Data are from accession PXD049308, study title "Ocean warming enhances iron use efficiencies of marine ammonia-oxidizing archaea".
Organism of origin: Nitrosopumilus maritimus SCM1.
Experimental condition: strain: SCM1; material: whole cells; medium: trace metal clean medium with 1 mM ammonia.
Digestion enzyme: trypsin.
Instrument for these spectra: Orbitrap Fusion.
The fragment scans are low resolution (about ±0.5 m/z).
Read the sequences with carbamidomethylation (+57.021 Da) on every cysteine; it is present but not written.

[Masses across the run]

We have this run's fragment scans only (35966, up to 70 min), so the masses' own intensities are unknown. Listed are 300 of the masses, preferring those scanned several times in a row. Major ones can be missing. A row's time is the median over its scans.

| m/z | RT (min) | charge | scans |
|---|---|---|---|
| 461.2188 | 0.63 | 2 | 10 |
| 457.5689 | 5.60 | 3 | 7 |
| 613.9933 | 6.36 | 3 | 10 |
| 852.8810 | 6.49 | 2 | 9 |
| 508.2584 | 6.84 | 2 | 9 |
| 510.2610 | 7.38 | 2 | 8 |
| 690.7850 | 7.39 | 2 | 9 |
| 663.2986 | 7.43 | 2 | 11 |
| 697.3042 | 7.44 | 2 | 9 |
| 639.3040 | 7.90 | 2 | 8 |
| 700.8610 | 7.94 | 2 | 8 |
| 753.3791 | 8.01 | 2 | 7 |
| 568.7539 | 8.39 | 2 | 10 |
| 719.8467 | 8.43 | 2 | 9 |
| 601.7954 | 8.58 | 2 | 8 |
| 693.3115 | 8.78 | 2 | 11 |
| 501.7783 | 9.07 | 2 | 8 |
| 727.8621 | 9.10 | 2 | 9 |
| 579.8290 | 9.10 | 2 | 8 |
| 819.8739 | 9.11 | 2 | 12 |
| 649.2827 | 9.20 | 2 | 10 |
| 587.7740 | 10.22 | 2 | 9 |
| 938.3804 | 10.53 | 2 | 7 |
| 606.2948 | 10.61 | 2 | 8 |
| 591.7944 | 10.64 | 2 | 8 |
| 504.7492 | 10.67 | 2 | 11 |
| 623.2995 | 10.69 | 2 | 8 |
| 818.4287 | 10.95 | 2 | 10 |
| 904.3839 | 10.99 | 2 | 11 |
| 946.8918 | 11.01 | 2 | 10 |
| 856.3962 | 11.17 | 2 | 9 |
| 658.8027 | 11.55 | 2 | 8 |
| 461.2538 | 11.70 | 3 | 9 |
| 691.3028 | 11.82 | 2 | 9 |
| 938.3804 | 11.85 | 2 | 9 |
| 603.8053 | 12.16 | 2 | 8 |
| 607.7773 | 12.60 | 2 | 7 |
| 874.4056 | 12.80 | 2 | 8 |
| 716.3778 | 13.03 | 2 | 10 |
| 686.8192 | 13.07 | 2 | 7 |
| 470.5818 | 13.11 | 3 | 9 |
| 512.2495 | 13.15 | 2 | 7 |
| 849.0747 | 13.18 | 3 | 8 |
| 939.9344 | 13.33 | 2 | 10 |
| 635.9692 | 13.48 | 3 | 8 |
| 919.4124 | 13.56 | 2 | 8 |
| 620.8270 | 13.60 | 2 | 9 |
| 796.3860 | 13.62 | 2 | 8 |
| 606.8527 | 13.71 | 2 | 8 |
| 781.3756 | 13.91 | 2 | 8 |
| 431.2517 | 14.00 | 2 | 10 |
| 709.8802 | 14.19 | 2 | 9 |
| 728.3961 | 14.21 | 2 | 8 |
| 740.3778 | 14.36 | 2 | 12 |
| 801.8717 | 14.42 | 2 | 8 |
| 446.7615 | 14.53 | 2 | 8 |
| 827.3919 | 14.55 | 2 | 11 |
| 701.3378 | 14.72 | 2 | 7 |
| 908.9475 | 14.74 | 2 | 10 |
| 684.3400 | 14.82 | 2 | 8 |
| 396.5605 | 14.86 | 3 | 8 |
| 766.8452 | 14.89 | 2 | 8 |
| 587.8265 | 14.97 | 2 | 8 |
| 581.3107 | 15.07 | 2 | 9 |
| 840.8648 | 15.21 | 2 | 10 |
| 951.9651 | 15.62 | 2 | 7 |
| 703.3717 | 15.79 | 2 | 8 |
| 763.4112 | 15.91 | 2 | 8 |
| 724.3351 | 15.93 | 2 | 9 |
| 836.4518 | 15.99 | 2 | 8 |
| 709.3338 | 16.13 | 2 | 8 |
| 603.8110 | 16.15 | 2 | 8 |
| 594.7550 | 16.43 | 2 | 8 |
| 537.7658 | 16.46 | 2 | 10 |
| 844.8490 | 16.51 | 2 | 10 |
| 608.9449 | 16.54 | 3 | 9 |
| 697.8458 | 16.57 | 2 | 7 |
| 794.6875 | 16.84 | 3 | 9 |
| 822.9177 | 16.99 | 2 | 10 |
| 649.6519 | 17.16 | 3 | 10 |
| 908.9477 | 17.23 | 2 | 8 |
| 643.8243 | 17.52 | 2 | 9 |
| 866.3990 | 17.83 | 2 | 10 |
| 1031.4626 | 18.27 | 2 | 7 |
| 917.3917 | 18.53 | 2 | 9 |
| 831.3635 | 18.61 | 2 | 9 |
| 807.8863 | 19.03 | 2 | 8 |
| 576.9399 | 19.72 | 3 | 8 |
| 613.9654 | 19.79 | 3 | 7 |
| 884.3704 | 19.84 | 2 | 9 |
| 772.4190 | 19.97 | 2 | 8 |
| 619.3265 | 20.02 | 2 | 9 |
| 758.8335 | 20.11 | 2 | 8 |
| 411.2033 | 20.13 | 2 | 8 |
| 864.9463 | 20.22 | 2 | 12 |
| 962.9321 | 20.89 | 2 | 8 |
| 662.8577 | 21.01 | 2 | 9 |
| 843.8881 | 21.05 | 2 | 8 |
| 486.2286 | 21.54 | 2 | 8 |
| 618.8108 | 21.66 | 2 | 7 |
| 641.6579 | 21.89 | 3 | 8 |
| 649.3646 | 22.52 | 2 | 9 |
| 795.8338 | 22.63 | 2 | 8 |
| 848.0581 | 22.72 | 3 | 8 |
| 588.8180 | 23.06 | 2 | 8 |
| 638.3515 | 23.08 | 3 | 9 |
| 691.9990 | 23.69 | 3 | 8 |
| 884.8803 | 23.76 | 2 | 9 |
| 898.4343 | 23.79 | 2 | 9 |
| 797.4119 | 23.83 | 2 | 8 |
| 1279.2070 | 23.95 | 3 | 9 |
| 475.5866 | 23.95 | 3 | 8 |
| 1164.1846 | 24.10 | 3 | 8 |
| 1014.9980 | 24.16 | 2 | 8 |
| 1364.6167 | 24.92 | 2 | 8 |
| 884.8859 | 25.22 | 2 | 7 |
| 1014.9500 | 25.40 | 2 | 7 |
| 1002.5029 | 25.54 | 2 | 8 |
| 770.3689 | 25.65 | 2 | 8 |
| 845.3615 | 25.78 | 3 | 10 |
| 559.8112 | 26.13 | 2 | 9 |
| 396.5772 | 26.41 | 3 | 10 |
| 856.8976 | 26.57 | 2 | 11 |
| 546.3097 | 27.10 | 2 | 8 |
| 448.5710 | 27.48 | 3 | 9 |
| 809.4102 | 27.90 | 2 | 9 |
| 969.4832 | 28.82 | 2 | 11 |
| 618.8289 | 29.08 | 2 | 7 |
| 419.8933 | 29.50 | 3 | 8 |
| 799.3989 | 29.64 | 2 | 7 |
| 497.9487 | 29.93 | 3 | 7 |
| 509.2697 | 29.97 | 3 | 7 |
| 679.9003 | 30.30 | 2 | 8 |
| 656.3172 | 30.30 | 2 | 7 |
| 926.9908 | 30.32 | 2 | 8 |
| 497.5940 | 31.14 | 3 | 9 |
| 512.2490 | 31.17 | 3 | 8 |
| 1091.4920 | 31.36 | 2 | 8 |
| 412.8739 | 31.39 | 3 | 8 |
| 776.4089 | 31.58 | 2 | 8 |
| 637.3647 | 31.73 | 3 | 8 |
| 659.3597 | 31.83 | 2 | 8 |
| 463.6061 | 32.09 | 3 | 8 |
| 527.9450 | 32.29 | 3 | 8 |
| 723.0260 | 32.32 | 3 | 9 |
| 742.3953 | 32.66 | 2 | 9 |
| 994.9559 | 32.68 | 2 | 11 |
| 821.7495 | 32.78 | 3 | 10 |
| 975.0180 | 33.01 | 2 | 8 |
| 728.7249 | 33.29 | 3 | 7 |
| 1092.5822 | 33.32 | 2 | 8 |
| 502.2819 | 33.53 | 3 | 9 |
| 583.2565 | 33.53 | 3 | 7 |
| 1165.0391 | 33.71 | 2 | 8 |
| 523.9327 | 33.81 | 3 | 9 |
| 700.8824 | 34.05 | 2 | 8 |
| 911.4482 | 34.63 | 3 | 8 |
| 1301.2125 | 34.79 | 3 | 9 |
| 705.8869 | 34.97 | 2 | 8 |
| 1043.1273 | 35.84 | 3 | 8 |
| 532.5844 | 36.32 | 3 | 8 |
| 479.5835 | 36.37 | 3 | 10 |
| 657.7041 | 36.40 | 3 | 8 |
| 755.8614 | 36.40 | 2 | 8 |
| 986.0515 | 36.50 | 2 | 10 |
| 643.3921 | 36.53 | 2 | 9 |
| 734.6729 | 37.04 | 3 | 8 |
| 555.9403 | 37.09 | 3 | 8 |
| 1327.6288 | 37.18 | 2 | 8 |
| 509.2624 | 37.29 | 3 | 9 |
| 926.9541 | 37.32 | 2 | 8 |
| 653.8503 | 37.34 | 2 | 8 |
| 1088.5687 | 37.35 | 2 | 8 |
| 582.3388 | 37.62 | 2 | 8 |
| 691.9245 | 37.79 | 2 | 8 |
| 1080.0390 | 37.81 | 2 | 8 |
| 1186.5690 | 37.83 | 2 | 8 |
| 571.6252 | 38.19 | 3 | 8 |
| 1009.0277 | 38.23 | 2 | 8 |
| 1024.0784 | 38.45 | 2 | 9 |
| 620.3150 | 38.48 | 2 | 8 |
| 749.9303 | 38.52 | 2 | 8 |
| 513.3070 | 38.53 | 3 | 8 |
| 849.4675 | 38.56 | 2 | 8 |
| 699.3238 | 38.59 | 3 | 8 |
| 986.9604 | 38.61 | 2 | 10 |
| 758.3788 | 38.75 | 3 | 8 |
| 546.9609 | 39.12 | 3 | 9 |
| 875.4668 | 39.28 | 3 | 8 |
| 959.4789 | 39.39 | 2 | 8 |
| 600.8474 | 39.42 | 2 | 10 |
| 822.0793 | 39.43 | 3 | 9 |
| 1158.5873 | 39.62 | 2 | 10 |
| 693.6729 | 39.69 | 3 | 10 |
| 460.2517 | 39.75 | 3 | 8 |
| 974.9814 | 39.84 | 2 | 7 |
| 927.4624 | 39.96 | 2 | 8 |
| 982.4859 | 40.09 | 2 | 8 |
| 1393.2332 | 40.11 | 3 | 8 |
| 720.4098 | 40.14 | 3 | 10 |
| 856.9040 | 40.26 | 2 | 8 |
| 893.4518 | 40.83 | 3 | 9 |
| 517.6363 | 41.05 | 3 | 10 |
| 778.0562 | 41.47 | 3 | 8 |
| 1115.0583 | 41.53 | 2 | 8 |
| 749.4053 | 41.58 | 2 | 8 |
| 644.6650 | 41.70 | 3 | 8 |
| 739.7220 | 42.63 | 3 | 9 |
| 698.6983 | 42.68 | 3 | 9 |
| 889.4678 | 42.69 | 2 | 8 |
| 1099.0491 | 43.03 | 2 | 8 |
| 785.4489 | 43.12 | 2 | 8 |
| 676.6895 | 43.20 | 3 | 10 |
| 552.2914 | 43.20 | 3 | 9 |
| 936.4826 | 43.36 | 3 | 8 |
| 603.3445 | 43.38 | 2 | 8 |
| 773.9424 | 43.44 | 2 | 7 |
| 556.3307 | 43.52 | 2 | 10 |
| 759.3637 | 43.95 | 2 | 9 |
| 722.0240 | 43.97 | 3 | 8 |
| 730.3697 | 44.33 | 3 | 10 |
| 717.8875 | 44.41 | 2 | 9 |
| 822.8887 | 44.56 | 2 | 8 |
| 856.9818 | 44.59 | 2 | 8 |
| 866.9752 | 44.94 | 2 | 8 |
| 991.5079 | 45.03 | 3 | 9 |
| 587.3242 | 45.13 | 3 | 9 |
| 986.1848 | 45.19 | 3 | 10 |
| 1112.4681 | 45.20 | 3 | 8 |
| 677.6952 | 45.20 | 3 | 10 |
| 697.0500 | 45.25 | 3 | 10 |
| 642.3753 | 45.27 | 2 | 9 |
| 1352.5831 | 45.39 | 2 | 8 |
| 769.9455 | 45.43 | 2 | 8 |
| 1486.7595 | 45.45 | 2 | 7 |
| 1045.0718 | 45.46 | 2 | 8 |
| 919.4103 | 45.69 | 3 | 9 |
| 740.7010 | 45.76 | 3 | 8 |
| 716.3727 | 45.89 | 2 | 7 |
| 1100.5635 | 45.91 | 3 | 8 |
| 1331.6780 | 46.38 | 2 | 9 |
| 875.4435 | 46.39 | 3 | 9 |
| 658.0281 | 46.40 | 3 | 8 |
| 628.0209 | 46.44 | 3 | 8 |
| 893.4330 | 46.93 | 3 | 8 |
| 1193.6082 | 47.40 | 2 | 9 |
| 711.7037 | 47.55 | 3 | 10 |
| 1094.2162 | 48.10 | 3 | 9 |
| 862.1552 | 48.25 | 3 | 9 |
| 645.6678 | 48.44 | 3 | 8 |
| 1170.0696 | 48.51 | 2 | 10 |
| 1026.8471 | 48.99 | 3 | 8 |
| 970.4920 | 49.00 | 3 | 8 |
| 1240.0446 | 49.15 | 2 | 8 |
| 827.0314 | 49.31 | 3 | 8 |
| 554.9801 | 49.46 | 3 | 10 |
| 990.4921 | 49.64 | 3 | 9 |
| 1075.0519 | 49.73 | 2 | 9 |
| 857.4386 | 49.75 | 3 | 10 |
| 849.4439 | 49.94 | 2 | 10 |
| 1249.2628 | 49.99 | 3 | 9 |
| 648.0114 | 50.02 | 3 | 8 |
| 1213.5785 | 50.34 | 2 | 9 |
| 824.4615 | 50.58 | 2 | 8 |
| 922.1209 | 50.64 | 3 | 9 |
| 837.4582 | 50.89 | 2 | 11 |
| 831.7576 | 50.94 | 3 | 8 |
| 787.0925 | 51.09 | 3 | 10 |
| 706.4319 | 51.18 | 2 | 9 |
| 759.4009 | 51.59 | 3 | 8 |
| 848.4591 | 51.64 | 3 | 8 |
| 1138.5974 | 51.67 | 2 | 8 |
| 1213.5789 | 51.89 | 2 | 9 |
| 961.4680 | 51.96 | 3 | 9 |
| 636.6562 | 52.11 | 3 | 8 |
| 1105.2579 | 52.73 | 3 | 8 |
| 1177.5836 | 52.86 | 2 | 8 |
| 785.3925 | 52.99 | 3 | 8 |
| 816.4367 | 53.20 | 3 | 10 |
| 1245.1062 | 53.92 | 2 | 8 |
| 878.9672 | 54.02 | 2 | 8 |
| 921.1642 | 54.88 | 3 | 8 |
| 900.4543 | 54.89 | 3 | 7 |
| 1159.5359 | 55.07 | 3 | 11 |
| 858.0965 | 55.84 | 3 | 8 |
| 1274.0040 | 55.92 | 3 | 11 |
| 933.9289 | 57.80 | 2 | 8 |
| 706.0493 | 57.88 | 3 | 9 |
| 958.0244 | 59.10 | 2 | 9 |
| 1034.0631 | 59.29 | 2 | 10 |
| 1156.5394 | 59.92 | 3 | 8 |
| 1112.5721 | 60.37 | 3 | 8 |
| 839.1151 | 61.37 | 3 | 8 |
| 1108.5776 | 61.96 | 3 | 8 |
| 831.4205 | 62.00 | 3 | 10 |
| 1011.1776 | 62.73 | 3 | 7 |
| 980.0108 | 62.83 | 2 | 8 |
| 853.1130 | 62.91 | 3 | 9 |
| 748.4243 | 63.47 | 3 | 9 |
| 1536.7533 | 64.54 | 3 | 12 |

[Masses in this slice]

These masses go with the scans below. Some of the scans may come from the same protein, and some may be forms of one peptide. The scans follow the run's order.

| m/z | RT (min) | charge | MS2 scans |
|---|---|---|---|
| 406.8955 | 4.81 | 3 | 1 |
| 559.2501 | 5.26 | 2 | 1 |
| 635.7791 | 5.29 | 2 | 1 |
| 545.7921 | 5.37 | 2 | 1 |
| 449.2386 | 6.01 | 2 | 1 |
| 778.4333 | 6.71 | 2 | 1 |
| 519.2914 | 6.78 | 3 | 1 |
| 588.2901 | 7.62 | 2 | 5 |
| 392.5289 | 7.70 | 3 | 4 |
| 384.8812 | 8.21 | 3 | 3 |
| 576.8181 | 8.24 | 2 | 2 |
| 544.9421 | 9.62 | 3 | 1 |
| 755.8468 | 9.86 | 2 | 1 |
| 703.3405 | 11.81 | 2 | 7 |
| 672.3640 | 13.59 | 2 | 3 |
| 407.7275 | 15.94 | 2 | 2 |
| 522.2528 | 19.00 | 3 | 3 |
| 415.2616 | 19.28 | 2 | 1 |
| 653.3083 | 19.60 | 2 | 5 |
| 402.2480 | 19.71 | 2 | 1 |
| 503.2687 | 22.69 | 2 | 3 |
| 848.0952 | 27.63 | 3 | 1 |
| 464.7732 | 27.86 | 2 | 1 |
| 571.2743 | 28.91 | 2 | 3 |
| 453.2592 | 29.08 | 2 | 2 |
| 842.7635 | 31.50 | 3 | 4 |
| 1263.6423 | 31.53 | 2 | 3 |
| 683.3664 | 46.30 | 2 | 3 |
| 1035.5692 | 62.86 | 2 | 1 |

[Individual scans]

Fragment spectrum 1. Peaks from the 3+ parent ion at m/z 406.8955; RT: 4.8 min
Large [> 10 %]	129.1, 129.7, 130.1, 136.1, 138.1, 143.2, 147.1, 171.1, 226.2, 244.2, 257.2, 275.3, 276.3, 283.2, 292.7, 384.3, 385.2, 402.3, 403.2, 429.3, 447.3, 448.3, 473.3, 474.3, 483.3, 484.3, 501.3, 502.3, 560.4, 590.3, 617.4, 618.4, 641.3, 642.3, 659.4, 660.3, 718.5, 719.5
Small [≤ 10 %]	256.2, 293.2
Proposed sequence: KGSEVTGIGDKK, high, 99%
Source protein: Putative methylthioribose-1-phosphate isomerase (Nmar_0169, A9A1U4)
Peak labels:
- y(1), 147.1
- y(2), 275.3
- y(2)^2+, 138.1
- y(4), 447.3
- y(5), 560.4
- y(6), 617.4
- y(7), 718.5
- b(4), 402.3
- b(5), 501.3
- b(7), 659.4
- y(1)-H2O, 129.1
- y(2)-H2O, 257.2
- y(4)-H2O, 429.3
- b(3)-NH3, 256.2
- b(4)-H2O, 384.3
- b(4)-NH3, 385.2
- b(5)-H2O, 483.3
- b(6)-H2O^2+, 292.7
- b(7)-H2O, 641.3
- b(4) iso1, 403.2
- y(4) iso1, 448.3
- b(5) iso1, 502.3
- y(6) iso1, 618.4
- b(7) iso1, 660.3
- y(7) iso1, 719.5

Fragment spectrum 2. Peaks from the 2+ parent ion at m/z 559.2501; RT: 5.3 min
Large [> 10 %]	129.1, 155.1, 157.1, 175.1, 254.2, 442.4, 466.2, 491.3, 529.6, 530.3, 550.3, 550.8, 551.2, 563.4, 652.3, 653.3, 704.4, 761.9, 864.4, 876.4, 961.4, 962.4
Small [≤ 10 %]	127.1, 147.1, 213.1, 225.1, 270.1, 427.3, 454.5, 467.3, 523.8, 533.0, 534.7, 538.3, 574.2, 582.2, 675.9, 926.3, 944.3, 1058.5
Proposed sequence: RPGPEDCMR, high, 99%
Source protein: Cyclic dehypoxanthine futalosine synthase (mqnC, A9A237)
Peak labels:
- y(1), 175.1
- y(3), 466.2
- y(7), 864.4
- y(8), 961.4
- b(2), 254.2
- b(6), 652.3
- y(1)-H2O, 157.1
- y(8)-NH3, 944.3
- b(8)-NH3, 926.3
- a(1), 129.1
- precursor-H2O^2+, 550.3
- y(3) iso1, 467.3
- b(6) iso1, 653.3
- y(8) iso1, 962.4

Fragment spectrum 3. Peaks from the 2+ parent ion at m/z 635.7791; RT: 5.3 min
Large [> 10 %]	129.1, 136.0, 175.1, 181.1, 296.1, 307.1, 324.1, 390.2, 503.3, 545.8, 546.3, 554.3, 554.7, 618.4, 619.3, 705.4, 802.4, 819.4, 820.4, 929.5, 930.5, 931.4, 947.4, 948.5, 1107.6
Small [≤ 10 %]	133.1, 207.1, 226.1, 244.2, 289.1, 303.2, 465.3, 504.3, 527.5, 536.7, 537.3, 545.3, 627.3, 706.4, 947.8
Proposed sequence: YCQNSDISQR, high, 99%
Source protein: Radical SAM domain protein (Nmar_0217, A9A2Y5)
Peak labels:
- y(1), 175.1
- y(2), 303.2
- y(3), 390.2
- y(4), 503.3
- y(5), 618.4
- y(6), 705.4
- y(7), 819.4
- y(8), 947.4
- y(9), 1107.6
- y(9)^2+, 554.3
- b(2), 324.1
- y(7)-NH3, 802.4
- y(8)-H2O, 929.5
- y(8)-H2O^2+, 465.3
- y(9)-H2O^2+, 545.3
- b(2)-NH3, 307.1
- a(2), 296.1
- y(4) iso1, 504.3
- y(5) iso1, 619.3
- y(6) iso1, 706.4
- y(7) iso1, 820.4

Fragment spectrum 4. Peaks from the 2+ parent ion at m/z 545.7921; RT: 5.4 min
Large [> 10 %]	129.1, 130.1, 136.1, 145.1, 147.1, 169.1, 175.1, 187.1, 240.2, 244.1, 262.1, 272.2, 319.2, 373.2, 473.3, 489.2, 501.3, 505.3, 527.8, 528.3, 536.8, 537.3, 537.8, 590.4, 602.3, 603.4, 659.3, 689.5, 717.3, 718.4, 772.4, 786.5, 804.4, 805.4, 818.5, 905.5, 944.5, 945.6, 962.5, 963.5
Against scan 1, this peptide measures about 128.10 Da lighter. Shared peaks include that scan's b(5), b(7) and y(1). Shifted by that mass: that scan's y(4) to 319.2 (y(3) here), y(6) to 489.2 (y(5) here), y(7) to 590.4 (y(6) here).
Proposed sequence: KGSEVTGIGDK, high, 99%
Source protein: Putative methylthioribose-1-phosphate isomerase (Nmar_0169, A9A1U4)
Peak labels:
- y(1), 147.1
- y(2), 262.1
- y(3), 319.2
- y(5), 489.2
- y(6), 590.4
- y(7), 689.5
- y(8), 818.5
- y(9), 905.5
- y(10), 962.5
- b(5), 501.3
- b(6), 602.3
- b(7), 659.3
- b(8), 772.4
- b(10), 944.5
- y(1)-H2O, 129.1
- y(2)-H2O, 244.1
- b(2)-NH3, 169.1
- precursor-H2O^2+, 536.8
- b(6) iso1, 603.4
- b(10) iso1, 945.6
- y(10) iso1, 963.5

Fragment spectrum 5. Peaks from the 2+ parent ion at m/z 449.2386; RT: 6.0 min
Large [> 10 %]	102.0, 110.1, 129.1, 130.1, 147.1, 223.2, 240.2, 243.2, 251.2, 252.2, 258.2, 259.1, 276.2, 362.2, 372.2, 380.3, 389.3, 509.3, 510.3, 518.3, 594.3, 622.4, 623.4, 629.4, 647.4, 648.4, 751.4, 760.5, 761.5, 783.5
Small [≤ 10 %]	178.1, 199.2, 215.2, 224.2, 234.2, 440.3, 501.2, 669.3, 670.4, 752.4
Proposed sequence: HLEELEK, high, 99%
Source protein: SHOCT domain-containing protein (Nmar_0902, A9A287)
Peak labels:
- y(1), 147.1
- y(2), 276.2
- y(3), 389.3
- y(4), 518.3
- y(5), 647.4
- y(6), 760.5
- b(2), 251.2
- b(3), 380.3
- b(4), 509.3
- b(5), 622.4
- b(6), 751.4
- y(1)-H2O, 129.1
- y(2)-H2O, 258.2
- y(4)-NH3, 501.2
- y(5)-H2O, 629.4
- b(2)-NH3, 234.2
- b(3)-H2O, 362.2
- a(2), 223.2
- precursor-H2O^2+, 440.3
- b(4) iso1, 510.3
- b(5) iso1, 623.4
- y(5) iso1, 648.4
- b(6) iso1, 752.4
- y(6) iso1, 761.5

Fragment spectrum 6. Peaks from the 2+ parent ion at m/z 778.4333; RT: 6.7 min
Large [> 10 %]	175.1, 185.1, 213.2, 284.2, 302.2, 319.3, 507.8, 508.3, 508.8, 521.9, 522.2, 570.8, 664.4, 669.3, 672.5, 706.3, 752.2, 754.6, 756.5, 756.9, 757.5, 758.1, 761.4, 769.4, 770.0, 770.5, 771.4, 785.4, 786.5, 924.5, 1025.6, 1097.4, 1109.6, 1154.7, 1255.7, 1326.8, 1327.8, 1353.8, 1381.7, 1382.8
Proposed sequence: VIATETRPIQQGSR, high, 99%
Source protein: Putative methylthioribose-1-phosphate isomerase (Nmar_0169, A9A1U4)
Peak labels:
- y(1), 175.1
- y(3), 319.3
- y(7), 785.4
- y(9)^2+, 521.9
- y(12)^2+, 672.5
- b(2), 213.2
- b(3), 284.2
- b(10), 1109.6
- b(13), 1381.7
- y(3)-NH3, 302.2
- y(8)-NH3, 924.5
- y(10)-NH3, 1154.7
- y(11)-NH3, 1255.7
- a(2), 185.1
- a(13), 1353.8
- precursor-H2O^2+, 769.4
- y(7) iso1, 786.5
- b(13) iso1, 1382.8

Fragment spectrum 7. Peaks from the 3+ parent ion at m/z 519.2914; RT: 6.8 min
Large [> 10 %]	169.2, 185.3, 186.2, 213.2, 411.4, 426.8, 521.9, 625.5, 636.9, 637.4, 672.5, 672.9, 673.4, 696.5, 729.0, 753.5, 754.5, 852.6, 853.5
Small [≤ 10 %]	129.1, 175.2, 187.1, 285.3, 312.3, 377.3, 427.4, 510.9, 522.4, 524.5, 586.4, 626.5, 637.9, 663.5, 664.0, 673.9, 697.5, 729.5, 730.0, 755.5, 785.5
Same neutral mass as scan 6, at another charge and at about the same time. Recurring here: scan 6's b(2), y(1), y(7), y(9)^2+ and y(12)^2+.
Proposed sequence: VIATETRPIQQGSR, high, 99%
Source protein: Putative methylthioribose-1-phosphate isomerase (Nmar_0169, A9A1U4)
Peak labels:
- y(1), 175.2
- y(7), 785.5
- y(9)^2+, 521.9
- y(10)^2+, 586.4
- y(11)^2+, 636.9
- y(12)^2+, 672.5
- y(13)^2+, 729.0
- b(2), 213.2
- y(12)-H2O^2+, 663.5
- b(7)-H2O^2+, 377.3
- a(2), 185.3

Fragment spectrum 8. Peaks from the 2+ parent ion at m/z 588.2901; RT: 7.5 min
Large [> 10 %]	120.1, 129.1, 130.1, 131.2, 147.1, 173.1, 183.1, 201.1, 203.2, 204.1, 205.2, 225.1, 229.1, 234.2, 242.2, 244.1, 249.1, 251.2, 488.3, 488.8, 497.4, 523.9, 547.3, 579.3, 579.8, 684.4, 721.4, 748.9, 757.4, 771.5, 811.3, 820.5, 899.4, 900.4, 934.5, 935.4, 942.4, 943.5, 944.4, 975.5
Proposed sequence: EAGFSHAEISK, high, 98%
Source protein: Small ribosomal subunit protein uS3 (rps3, A9A5I9)
Peak labels:
- y(1), 147.1
- y(2), 234.2
- y(5), 547.3
- y(6), 684.4
- y(7), 771.5
- y(9), 975.5
- y(9)^2+, 488.3
- y(10)^2+, 523.9
- b(2), 201.1
- b(9), 942.4
- y(1)-H2O, 129.1
- b(2)-H2O, 183.1
- b(8)-H2O, 811.3
- a(2), 173.1
- precursor-H2O^2+, 579.3
- imm(F), 120.1

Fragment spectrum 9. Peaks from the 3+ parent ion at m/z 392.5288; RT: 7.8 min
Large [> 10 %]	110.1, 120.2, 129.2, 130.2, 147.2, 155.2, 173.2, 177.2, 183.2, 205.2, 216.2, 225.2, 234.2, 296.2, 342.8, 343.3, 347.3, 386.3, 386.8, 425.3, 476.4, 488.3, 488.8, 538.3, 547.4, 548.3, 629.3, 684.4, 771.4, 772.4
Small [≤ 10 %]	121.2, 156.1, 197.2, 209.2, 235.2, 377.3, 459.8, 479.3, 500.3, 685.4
Same neutral mass as scan 8, at another charge and at about the same time. Recurring here: scan 8's y(1), y(2), y(5), y(6), y(7) and y(9)^2+.
Proposed sequence: EAGFSHAEISK, high, 99%
Source protein: Small ribosomal subunit protein uS3 (rps3, A9A5I9)
Peak labels:
- y(1), 147.2
- y(2), 234.2
- y(3), 347.3
- y(4), 476.4
- y(5), 547.4
- y(6), 684.4
- y(6)^2+, 342.8
- y(7), 771.4
- y(7)^2+, 386.3
- y(8)^2+, 459.8
- y(9)^2+, 488.3
- b(6), 629.3
- y(1)-H2O, 129.2
- y(9)-H2O^2+, 479.3
- b(2)-H2O, 183.2
- a(2), 173.2
- a(4) or y(7)-H2O^2+, 377.3
- imm(H), 110.1
- imm(F), 120.2
- y(5) iso1, 548.3
- y(6) iso1, 685.4
- y(7) iso1, 772.4

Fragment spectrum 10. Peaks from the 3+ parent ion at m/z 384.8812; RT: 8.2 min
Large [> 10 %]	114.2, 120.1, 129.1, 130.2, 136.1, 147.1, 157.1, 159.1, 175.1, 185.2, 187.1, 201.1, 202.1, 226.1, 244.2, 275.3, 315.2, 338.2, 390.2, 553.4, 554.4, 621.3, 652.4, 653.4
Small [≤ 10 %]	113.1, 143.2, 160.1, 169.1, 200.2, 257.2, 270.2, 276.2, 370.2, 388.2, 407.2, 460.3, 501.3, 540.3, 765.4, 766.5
Proposed sequence: SVSNIVYDKK, high, 99%
Source protein: Type 2 DNA topoisomerase 6 subunit A (top6A, A9A3P1)
Peak labels:
- y(1), 147.1
- y(2), 275.3
- y(3), 390.2
- y(4), 553.4
- y(5), 652.4
- y(6), 765.4
- b(2), 187.1
- b(4), 388.2
- b(5), 501.3
- y(1)-H2O, 129.1
- b(2)-H2O, 169.1
- b(4)-H2O, 370.2
- a(2), 159.1
- imm(Y), 136.1
- y(4) iso1, 554.4
- y(5) iso1, 653.4
- y(6) iso1, 766.5

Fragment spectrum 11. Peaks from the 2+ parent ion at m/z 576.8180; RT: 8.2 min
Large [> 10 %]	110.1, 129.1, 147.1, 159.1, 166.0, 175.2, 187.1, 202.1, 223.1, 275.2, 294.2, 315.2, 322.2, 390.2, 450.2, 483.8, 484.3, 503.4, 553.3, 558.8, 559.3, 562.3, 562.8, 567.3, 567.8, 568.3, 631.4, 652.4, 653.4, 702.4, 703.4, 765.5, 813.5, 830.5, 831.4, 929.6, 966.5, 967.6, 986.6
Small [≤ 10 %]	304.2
Same neutral mass as scan 10, in a different charge state and at about the same time. Shared peaks include that scan's b(2), y(1), y(2), y(3), y(4), y(5) and y(6).
Proposed sequence: SVSNIVYDKK, high, 99%
Source protein: Type 2 DNA topoisomerase 6 subunit A (top6A, A9A3P1)
Peak labels:
- y(1), 147.1
- y(2), 275.2
- y(3), 390.2
- y(4), 553.3
- y(5), 652.4
- y(6), 765.5
- y(8), 966.5
- y(8)^2+, 483.8
- b(2), 187.1
- y(1)-H2O, 129.1
- a(2), 159.1
- precursor-H2O^2+, 567.3
- y(5) iso1, 653.4
- y(8) iso1, 967.6

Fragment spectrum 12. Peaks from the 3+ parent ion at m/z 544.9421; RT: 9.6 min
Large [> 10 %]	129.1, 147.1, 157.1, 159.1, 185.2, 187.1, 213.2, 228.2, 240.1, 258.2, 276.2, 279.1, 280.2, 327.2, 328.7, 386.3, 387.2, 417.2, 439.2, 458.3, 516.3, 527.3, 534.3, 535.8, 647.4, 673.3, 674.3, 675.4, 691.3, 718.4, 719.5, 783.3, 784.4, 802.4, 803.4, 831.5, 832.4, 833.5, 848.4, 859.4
Proposed sequence: ARTESEQIAIEEEK, high, 99%
Source protein: Small ribosomal subunit protein uS3 (rps3, A9A5I9)
Peak labels:
- y(1), 147.1
- y(2), 276.2
- y(4), 534.3
- y(5), 647.4
- y(6), 718.4
- y(7), 831.5
- b(2), 228.2
- b(6), 674.3
- b(7), 802.4
- y(1)-H2O, 129.1
- y(2)-H2O, 258.2
- y(3)-H2O, 387.2
- y(9)-H2O^2+, 535.8
- b(5)-H2O, 527.3
- b(4) or b(8)^2+, 458.3
- b(6) iso1, 675.4
- y(6) iso1, 719.5
- b(7) iso1, 803.4
- y(7) iso1, 832.4

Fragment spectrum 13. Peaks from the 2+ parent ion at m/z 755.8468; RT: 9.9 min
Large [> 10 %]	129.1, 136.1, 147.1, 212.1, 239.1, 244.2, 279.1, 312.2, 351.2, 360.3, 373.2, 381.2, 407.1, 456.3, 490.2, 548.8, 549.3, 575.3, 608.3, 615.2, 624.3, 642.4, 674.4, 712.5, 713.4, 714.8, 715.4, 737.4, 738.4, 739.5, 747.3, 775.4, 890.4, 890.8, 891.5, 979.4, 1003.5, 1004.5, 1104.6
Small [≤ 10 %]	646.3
Proposed sequence: YDQTIDEAGHYAK, high, 99%
Source protein: Sulfatase (Nmar_0663, A9A3D0)
Peak labels:
- y(1), 147.1
- y(3), 381.2
- y(5), 575.3
- y(6), 646.3
- y(7), 775.4
- y(8), 890.4
- y(9), 1003.5
- y(10), 1104.6
- b(2), 279.1
- b(3), 407.1
- y(1)-H2O, 129.1
- b(4)-H2O, 490.2
- y(9) iso1, 1004.5

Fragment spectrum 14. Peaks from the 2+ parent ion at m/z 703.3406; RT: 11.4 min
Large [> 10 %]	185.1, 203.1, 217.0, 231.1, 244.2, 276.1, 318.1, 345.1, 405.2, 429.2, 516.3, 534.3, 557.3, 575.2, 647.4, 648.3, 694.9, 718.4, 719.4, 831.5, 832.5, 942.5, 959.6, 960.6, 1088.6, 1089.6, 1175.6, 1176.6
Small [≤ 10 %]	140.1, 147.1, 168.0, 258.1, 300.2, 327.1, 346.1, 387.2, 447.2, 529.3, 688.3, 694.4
Against scan 12, this peptide measures about 227.14 Da lighter. Shared peaks include that scan's y(1), y(2), y(4), y(5), y(6) and y(7). Shifted by that mass: scan 12's b(6) to 447.2 (b(4) here), b(7) to 575.2 (b(5) here).
Proposed sequence: TESEQIAIEEEK, high, 99%
Source protein: Small ribosomal subunit protein uS3 (rps3, A9A5I9)
Peak labels:
- y(1), 147.1
- y(2), 276.1
- y(3), 405.2
- y(4), 534.3
- y(5), 647.4
- y(6), 718.4
- y(7), 831.5
- y(8), 959.6
- y(9), 1088.6
- y(10), 1175.6
- b(2), 231.1
- b(3), 318.1
- b(4), 447.2
- b(5), 575.2
- b(6), 688.3
- y(2)-H2O, 258.1
- y(3)-H2O, 387.2
- y(4)-H2O, 516.3
- y(8)-NH3, 942.5
- b(3)-H2O, 300.2
- b(4)-H2O, 429.2
- b(5)-H2O, 557.3
- a(2), 203.1
- precursor-H2O^2+, 694.4
- y(5) iso1, 648.3
- y(6) iso1, 719.4
- y(7) iso1, 832.5
- y(8) iso1, 960.6
- y(9) iso1, 1089.6
- y(10) iso1, 1176.6

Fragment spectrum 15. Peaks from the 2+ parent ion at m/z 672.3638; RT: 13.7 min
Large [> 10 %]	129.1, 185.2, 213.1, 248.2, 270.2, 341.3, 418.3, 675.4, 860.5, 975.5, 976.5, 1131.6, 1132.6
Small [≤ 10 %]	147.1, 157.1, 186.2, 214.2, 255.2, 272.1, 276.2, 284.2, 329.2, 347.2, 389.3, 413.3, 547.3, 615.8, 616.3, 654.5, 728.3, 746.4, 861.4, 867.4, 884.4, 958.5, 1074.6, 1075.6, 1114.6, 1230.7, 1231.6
Proposed sequence: IVGVDNAQEAVTK, high, 99%
Source protein: Rossmann fold nucleotide-binding protein (Nmar_1030, A9A3J4)
Peak labels:
- y(1), 147.1
- y(2), 248.2
- y(3), 347.2
- y(4), 418.3
- y(5), 547.3
- y(6), 675.4
- y(7), 746.4
- y(8), 860.5
- y(9), 975.5
- y(10), 1074.6
- y(11), 1131.6
- y(12), 1230.7
- y(12)^2+, 615.8
- b(2), 213.1
- b(3), 270.2
- y(1)-H2O, 129.1
- y(7)-H2O, 728.3
- y(9)-NH3, 958.5
- y(11)-NH3, 1114.6
- a(2), 185.2
- a(4), 341.3
- y(8) iso1, 861.4
- y(9) iso1, 976.5
- y(10) iso1, 1075.6
- y(11) iso1, 1132.6

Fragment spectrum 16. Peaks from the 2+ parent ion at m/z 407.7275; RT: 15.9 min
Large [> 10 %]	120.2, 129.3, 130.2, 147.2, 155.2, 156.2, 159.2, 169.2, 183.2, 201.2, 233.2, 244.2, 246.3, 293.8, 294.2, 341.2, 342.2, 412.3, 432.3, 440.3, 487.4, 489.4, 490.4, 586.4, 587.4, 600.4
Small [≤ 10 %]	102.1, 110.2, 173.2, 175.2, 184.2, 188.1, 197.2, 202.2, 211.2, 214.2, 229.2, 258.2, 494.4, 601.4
Proposed sequence: KFASSFK, fairly high, 85%
Source protein: 3,4-dihydroxy-2-butanone 4-phosphate synthase (Nmar_1616, A9A634)
Peak labels:
- y(1), 147.2
- y(2), 294.2
- y(1)-H2O, 129.3
- b(2)-H2O, 258.2
- imm(F), 120.2

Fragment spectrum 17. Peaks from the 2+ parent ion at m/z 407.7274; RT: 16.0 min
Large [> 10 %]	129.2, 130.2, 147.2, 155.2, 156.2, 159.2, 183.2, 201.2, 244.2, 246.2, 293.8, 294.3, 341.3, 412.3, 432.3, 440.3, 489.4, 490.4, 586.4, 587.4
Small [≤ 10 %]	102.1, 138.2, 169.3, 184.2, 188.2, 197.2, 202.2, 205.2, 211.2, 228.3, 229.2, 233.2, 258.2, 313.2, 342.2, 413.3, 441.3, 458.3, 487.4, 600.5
Proposed sequence: KFASSFK, fairly high, 90%
Source protein: 3,4-dihydroxy-2-butanone 4-phosphate synthase (Nmar_1616, A9A634)
Peak labels:
- y(1), 147.2
- y(2), 294.3
- y(1)-H2O, 129.2
- b(2)-H2O, 258.2

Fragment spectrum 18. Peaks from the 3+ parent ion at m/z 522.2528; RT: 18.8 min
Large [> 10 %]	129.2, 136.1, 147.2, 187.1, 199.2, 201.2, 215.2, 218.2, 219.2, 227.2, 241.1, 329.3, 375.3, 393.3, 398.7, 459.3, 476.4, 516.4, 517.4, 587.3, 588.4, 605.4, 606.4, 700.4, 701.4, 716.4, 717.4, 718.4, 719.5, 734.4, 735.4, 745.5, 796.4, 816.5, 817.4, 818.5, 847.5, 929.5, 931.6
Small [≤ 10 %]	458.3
Proposed sequence: MKDLETLEEEEAK, high, 99%
Source protein: Small ribosomal subunit protein uS3 (rps3, A9A5I9)
Peak labels:
- y(1), 147.2
- y(2), 218.2
- y(4), 476.4
- y(5), 605.4
- y(6), 734.4
- y(7), 847.5
- b(3), 375.3
- b(6), 718.4
- y(1)-H2O, 129.2
- y(2)-NH3, 201.2
- y(3)-H2O, 329.3
- y(4)-H2O, 458.3
- y(4)-NH3, 459.3
- y(6)-H2O, 716.4
- b(6)-H2O, 700.4
- precursor-H2O^3+, 516.4
- y(5) iso1, 606.4
- b(6)-H2O iso1, 701.4
- b(6) iso1, 719.5
- y(6) iso1, 735.4

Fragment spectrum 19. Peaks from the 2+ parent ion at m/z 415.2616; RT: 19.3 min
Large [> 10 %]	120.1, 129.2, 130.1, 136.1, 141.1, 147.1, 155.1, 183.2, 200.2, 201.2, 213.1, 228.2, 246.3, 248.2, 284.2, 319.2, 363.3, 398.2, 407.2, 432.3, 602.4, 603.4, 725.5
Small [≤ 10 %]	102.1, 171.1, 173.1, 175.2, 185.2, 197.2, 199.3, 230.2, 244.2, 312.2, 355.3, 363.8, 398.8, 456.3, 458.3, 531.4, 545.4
Proposed sequence: NLGILATK, high, 99%
Source protein: Glycosyltransferase (Nmar_0047, A9A538)
Peak labels:
- y(1), 147.1
- y(2), 248.2
- y(3), 319.2
- y(4), 432.3
- y(5), 545.4
- y(6), 602.4
- b(2), 228.2
- b(4), 398.2
- y(1)-H2O, 129.2
- y(2)-H2O, 230.2
- a(2), 200.2
- y(6) iso1, 603.4

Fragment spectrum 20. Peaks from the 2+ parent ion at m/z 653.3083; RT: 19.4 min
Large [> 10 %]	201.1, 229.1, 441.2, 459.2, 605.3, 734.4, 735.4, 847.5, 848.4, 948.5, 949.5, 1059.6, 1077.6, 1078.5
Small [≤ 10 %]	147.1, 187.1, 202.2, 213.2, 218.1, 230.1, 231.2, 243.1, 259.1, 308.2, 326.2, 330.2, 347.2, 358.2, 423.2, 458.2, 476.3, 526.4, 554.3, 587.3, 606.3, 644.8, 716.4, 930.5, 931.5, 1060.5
Against scan 18, this peptide measures about 259.13 Da lighter. Recurring here: that scan's y(1), y(2), y(4), y(5), y(6) and y(7). Moved by the same mass: scan 18's b(6) to 459.2 (b(4) here).
Proposed sequence: DLETLEEEEAK, high, 99%
Source protein: Small ribosomal subunit protein uS3 (rps3, A9A5I9)
Peak labels:
- y(1), 147.1
- y(2), 218.1
- y(3), 347.2
- y(4), 476.3
- y(5), 605.3
- y(6), 734.4
- y(7), 847.5
- y(8), 948.5
- y(9), 1077.6
- b(2), 229.1
- b(3), 358.2
- b(4), 459.2
- y(4)-H2O, 458.2
- y(6)-H2O, 716.4
- y(8)-H2O, 930.5
- y(9)-H2O, 1059.6
- b(4)-H2O, 441.2
- b(5)-H2O, 554.3
- a(2), 201.1
- y(5) iso1, 606.3
- y(6) iso1, 735.4
- y(7) iso1, 848.4
- y(8) iso1, 949.5
- y(9) iso1, 1078.5

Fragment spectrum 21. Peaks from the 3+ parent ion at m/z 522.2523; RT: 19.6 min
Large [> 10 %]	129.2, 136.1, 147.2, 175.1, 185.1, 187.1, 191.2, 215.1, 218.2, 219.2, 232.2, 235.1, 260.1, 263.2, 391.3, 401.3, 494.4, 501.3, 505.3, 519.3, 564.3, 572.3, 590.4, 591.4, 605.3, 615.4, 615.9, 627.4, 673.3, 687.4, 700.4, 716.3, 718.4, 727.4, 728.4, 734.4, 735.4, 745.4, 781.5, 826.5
Same precursor as scan 18. Shared peaks include scan 18's b(6), y(1), y(2), y(5) and y(6).
Proposed sequence: MKDLETLEEEEAK, high, 99%
Source protein: Small ribosomal subunit protein uS3 (rps3, A9A5I9)
Peak labels:
- y(1), 147.2
- y(2), 218.2
- y(5), 605.3
- y(6), 734.4
- b(2), 260.1
- b(6), 718.4
- y(1)-H2O, 129.2
- a(2), 232.2
- y(6) iso1, 735.4

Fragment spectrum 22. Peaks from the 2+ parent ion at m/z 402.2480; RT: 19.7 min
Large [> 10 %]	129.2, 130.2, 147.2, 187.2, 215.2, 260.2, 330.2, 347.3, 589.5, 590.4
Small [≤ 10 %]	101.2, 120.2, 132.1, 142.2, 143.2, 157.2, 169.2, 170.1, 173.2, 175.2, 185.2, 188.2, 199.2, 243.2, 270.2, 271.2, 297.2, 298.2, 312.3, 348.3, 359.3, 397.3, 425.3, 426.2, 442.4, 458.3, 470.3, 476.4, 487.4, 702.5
Proposed sequence: TILESLK, high, 99%
Source protein: Type 2 DNA topoisomerase 6 subunit A (top6A, A9A3P1)
Peak labels:
- y(1), 147.2
- y(2), 260.2
- y(3), 347.3
- y(4), 476.4
- y(5), 589.5
- y(6), 702.5
- b(2), 215.2
- y(1)-H2O, 129.2
- y(1)-NH3, 130.2
- y(2)-NH3, 243.2
- y(3)-NH3, 330.2
- y(4)-H2O, 458.3
- a(2), 187.2
- y(5) iso1, 590.4

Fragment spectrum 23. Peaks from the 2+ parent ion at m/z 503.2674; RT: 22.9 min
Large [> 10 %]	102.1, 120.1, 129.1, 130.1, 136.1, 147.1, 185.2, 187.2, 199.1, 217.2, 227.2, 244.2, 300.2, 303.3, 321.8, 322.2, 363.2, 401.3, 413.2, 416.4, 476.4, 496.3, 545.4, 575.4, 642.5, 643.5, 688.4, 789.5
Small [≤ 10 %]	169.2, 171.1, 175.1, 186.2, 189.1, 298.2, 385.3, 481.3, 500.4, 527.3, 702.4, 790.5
Proposed sequence: EGMLVLTDK, high, 99%
Source protein: PH domain-containing protein (Nmar_0006, A9A4Z7)
Peak labels:
- y(1), 147.1
- y(3), 363.2
- y(4), 476.4
- y(5), 575.4
- y(6), 688.4
- b(2), 187.2
- y(1)-H2O, 129.1
- y(2)-H2O, 244.2
- b(2)-H2O, 169.2
- b(3)-H2O, 300.2
- b(4)-H2O, 413.2
- a(1), 102.1

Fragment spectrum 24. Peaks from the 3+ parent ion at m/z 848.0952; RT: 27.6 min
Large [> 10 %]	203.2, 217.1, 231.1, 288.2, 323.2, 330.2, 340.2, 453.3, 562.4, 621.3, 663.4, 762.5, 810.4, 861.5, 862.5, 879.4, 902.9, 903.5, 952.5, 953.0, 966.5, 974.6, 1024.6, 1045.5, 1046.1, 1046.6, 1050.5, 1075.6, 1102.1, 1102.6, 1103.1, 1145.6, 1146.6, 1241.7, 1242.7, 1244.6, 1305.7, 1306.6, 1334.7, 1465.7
Proposed sequence: NPQISVVEIEKPELSPSVM(ox)CNR, fairly high, 90%
Source protein: Small ribosomal subunit protein uS3 (rps3, A9A5I9)
Peak labels:
- y(7), 879.4
- y(8), 966.5
- y(11), 1305.7
- y(15)^2+, 902.9
- y(16)^2+, 952.5
- y(18)^2+, 1045.5
- y(19)^2+, 1102.1
- y(21)^3+, 810.4
- b(3), 340.2
- b(4), 453.3
- b(12), 1334.7
- b(3)-NH3, 323.2
- b(6)-H2O, 621.3
- y(11) iso1, 1306.6

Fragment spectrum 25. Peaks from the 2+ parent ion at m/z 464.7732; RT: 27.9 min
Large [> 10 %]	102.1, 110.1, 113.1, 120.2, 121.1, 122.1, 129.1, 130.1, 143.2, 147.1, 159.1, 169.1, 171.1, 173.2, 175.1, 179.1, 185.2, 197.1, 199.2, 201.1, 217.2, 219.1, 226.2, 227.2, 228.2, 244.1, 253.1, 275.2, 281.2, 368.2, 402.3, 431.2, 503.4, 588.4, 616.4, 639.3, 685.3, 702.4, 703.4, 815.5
Proposed sequence: LLNWINR, high, 99%
Source protein: Sulfatase (Nmar_0663, A9A3D0)
Peak labels:
- y(1), 175.1
- y(3), 402.3
- y(4), 588.4
- y(5), 702.4
- y(6), 815.5
- b(2), 227.2
- y(5)-NH3, 685.3
- a(2), 199.2
- imm(W), 159.1
- y(5) iso1, 703.4

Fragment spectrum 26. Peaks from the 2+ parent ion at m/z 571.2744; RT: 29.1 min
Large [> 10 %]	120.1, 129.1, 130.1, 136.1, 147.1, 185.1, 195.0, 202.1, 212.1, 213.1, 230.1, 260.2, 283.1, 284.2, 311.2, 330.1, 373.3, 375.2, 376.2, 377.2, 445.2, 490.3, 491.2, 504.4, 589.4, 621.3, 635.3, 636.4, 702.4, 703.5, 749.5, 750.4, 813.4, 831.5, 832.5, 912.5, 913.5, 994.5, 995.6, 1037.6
Proposed sequence: DNYNMMLLK, high, 99%
Source protein: Small ribosomal subunit protein uS3 (rps3, A9A5I9)
Peak labels:
- y(1), 147.1
- y(2), 260.2
- y(3), 373.3
- y(4), 504.4
- y(5), 635.3
- y(6), 749.5
- y(7), 912.5
- b(2), 230.1
- y(1)-H2O, 129.1
- y(1)-NH3, 130.1
- b(2)-H2O, 212.1
- b(2)-NH3, 213.1
- b(3)-NH3, 376.2
- b(5)-NH3, 621.3
- a(2), 202.1
- b(3)-H2O or y(6)^2+, 375.2
- imm(Y), 136.1
- y(5) iso1, 636.4
- y(6) iso1, 750.4
- y(7) iso1, 913.5

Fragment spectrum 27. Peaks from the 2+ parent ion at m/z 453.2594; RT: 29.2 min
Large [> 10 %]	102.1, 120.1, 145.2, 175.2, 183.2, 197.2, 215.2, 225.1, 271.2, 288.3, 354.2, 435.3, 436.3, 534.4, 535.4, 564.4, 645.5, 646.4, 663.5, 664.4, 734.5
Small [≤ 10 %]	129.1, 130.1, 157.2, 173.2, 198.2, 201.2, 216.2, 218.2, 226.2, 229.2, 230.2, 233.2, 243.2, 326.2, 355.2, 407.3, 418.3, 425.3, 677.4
Proposed sequence: ELEVFLR, high, 99%
Source protein: Type 2 DNA topoisomerase 6 subunit A (top6A, A9A3P1)
Peak labels:
- y(1), 175.2
- y(2), 288.3
- y(3), 435.3
- y(4), 534.4
- y(5), 663.5
- b(2), 243.2
- y(1)-H2O, 157.2
- y(2)-NH3, 271.2
- y(3)-NH3, 418.3
- y(5)-H2O, 645.5
- b(2)-H2O, 225.1
- b(3)-H2O, 354.2
- a(1), 102.1
- a(2), 215.2
- imm(F), 120.1
- y(3) iso1, 436.3
- y(4) iso1, 535.4
- y(5) iso1, 664.4

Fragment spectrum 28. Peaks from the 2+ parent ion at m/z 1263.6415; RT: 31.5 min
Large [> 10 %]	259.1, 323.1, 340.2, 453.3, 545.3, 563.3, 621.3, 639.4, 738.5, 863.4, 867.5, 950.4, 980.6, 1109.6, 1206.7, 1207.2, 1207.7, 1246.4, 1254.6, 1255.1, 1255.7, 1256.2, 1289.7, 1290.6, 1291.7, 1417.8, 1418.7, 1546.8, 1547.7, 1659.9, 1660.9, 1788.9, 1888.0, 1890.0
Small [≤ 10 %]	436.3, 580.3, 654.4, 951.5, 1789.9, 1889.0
Compared with scan 24, the neutral mass is about 16.00 Da lighter. Recurring here: scan 24's b(3) and b(4). Shifted by that mass: that scan's y(7) to 863.4, y(8) to 950.4, y(11) to 1289.7.
Proposed sequence: NPQISVVEIEKPELSPSVMCNR, high, 99%
Source protein: Small ribosomal subunit protein uS3 (rps3, A9A5I9)
Peak labels:
- y(4), 580.3
- y(7), 863.4
- y(8), 950.4
- y(11), 1289.7
- y(12), 1417.8
- y(13), 1546.8
- y(14), 1659.9
- y(15), 1788.9
- y(16), 1888.0
- y(21)^2+, 1206.7
- b(3), 340.2
- b(4), 453.3
- b(6), 639.4
- b(7), 738.5
- b(8), 867.5
- b(9), 980.6
- b(10), 1109.6
- y(4)-NH3, 563.3
- b(3)-NH3, 323.1
- b(4)-NH3, 436.3
- b(6)-H2O, 621.3
- precursor-H2O^2+, 1254.6
- y(8) iso1, 951.5
- y(11) iso1, 1290.6
- y(12) iso1, 1418.7
- y(13) iso1, 1547.7
- y(14) iso1, 1660.9
- y(15) iso1, 1789.9
- y(16) iso1, 1889.0

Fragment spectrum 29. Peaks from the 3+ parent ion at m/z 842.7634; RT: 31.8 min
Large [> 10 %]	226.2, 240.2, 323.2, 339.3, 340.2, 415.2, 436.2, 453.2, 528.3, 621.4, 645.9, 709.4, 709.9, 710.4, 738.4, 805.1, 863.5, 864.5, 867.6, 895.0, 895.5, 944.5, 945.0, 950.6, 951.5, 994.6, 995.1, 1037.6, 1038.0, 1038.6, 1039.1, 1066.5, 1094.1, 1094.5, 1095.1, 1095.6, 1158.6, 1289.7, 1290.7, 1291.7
The same neutral mass as scan 28, at another charge and at about the same time. Shared peaks include scan 28's b(3), b(4), b(7), b(8), y(7), y(8) and y(11).
Proposed sequence: NPQISVVEIEKPELSPSVMCNR, high, 99%
Source protein: Small ribosomal subunit protein uS3 (rps3, A9A5I9)
Peak labels:
- y(7), 863.5
- y(8), 950.6
- y(11), 1289.7
- y(12)^2+, 709.4
- y(15)^2+, 895.0
- y(16)^2+, 944.5
- y(18)^2+, 1037.6
- y(19)^2+, 1094.5
- y(20)^2+, 1158.6
- y(21)^3+, 805.1
- b(3), 340.2
- b(4), 453.2
- b(7), 738.4
- b(8), 867.6
- b(3)-NH3, 323.2
- b(4)-NH3, 436.2
- b(6)-H2O, 621.4
- y(7) iso1, 864.5
- y(8) iso1, 951.5
- y(11) iso1, 1290.7

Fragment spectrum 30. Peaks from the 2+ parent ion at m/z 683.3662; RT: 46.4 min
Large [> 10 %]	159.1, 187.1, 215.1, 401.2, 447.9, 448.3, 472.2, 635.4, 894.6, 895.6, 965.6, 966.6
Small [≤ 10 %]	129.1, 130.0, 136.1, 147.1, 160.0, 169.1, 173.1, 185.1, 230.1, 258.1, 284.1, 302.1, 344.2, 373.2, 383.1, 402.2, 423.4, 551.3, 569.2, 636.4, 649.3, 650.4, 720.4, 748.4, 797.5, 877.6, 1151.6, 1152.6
Proposed sequence: VDWAPFVQYIK, high, 99%
Source protein: PH domain-containing protein (Nmar_0006, A9A4Z7)
Peak labels:
- y(1), 147.1
- y(3), 423.4
- y(4), 551.3
- y(5), 650.4
- y(7), 894.6
- y(7)^2+, 447.9
- y(8), 965.6
- y(9), 1151.6
- b(2), 215.1
- b(3), 401.2
- b(4), 472.2
- b(5), 569.2
- y(1)-H2O, 129.1
- y(1)-NH3, 130.0
- y(7)-NH3, 877.6
- b(3)-H2O, 383.1
- a(2), 187.1
- a(3), 373.2
- imm(Y), 136.1
- imm(W), 159.1
- b(3) iso1, 402.2
- y(7) iso1, 895.6
- y(8) iso1, 966.6
- y(9) iso1, 1152.6

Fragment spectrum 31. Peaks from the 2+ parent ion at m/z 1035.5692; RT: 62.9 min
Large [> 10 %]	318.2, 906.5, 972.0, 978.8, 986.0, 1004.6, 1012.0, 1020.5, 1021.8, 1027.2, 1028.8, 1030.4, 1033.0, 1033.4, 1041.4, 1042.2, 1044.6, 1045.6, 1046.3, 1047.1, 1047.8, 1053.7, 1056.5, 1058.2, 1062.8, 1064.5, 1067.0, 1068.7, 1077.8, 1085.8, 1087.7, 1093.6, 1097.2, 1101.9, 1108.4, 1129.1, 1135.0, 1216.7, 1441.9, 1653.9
Proposed sequence: FIGVPDPQPIFDTLLEIR, fairly high, 90%
Source protein: Radical SAM domain protein (Nmar_0217, A9A2Y5)
Peak labels:
- y(10), 1216.7
- y(12), 1441.9
- y(14), 1653.9
- b(3), 318.2
- b(10), 1064.5
- b(10)-NH3, 1047.8

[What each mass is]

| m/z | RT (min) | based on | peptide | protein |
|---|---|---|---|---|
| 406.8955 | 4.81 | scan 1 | KGSEVTGIGDKK | Putative methylthioribose-1-phosphate isomerase (A9A1U4) |
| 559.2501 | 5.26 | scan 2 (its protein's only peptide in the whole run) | RPGPEDCMR | mqnC (rests on one peptide) |
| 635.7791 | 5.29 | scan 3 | YCQNSDISQR | Radical SAM domain protein (A9A2Y5) |
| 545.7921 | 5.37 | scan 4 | KGSEVTGIGDK | Putative methylthioribose-1-phosphate isomerase (A9A1U4) |
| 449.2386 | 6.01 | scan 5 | HLEELEK | SHOCT domain-containing protein (A9A287) |
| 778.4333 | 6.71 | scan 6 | VIATETRPIQQGSR | Putative methylthioribose-1-phosphate isomerase (A9A1U4) |
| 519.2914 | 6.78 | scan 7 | VIATETRPIQQGSR | Putative methylthioribose-1-phosphate isomerase (A9A1U4) |
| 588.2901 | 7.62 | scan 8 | EAGFSHAEISK | rps3 |
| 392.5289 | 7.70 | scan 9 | EAGFSHAEISK | rps3 |
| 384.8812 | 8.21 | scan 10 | SVSNIVYDKK | top6A |
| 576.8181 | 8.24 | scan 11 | SVSNIVYDKK | top6A |
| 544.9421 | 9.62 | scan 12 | ARTESEQIAIEEEK | rps3 |
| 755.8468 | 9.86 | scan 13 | YDQTIDEAGHYAK | Sulfatase (A9A3D0) |
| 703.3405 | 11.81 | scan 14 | TESEQIAIEEEK | rps3 |
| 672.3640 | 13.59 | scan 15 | IVGVDNAQEAVTK | Rossmann fold nucleotide-binding protein (A9A3J4) |
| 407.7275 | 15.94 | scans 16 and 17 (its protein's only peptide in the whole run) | KFASSFK | 3,4-dihydroxy-2-butanone 4-phosphate synthase (A9A634) (rests on one peptide) |
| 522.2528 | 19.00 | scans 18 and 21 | MKDLETLEEEEAK | rps3 |
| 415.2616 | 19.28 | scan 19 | NLGILATK | Glycosyltransferase (A9A538) |
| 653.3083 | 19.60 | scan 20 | DLETLEEEEAK | rps3 |
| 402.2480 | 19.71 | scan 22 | TILESLK | top6A |
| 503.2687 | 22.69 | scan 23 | EGMLVLTDK | PH domain-containing protein (A9A4Z7) |
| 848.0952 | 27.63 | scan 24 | NPQISVVEIEKPELSPSVM(ox)CNR | rps3 |
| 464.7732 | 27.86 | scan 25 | LLNWINR | Sulfatase (A9A3D0) |
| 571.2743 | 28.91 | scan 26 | DNYNMMLLK | rps3 |
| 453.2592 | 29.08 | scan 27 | ELEVFLR | top6A |
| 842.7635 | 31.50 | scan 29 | NPQISVVEIEKPELSPSVMCNR | rps3 |
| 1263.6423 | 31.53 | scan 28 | NPQISVVEIEKPELSPSVMCNR | rps3 |
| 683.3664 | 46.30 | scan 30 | VDWAPFVQYIK | PH domain-containing protein (A9A4Z7) |
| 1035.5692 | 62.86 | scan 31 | FIGVPDPQPIFDTLLEIR | Radical SAM domain protein (A9A2Y5) |

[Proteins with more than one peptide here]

- Scans 1, 4, 6 and 7: 3 peptides of Putative methylthioribose-1-phosphate isomerase (Nmar_0169, A9A1U4). These scans cover residues 184-197 and 287-298 of its 345 residues.
- Scans 3 and 31: 2 peptides of Radical SAM domain protein (Nmar_0217, A9A2Y5). These scans cover residues 93-102 and 194-211 of its 356 residues.
- Scans 8, 9, 12, 14, 18, 20, 21, 24, 26, 28 and 29: 7 peptides of Small ribosomal subunit protein uS3 (rps3, A9A5I9). These scans cover residues 10-18, 27-37, 77-98 and 223-249 of its 251 residues.
- Scans 10, 11, 22 and 27: 3 peptides of Type 2 DNA topoisomerase 6 subunit A (top6A, A9A3P1). These scans cover residues 21-27, 51-60 and 331-337 of its 370 residues.
- Scans 13 and 25: 2 peptides of Sulfatase (Nmar_0663, A9A3D0). These scans cover residues 176-188 and 365-371 of its 371 residues.
- Scans 23 and 30: 2 peptides of PH domain-containing protein (Nmar_0006, A9A4Z7). These scans cover residues 28-36 and 146-156 of its 163 residues.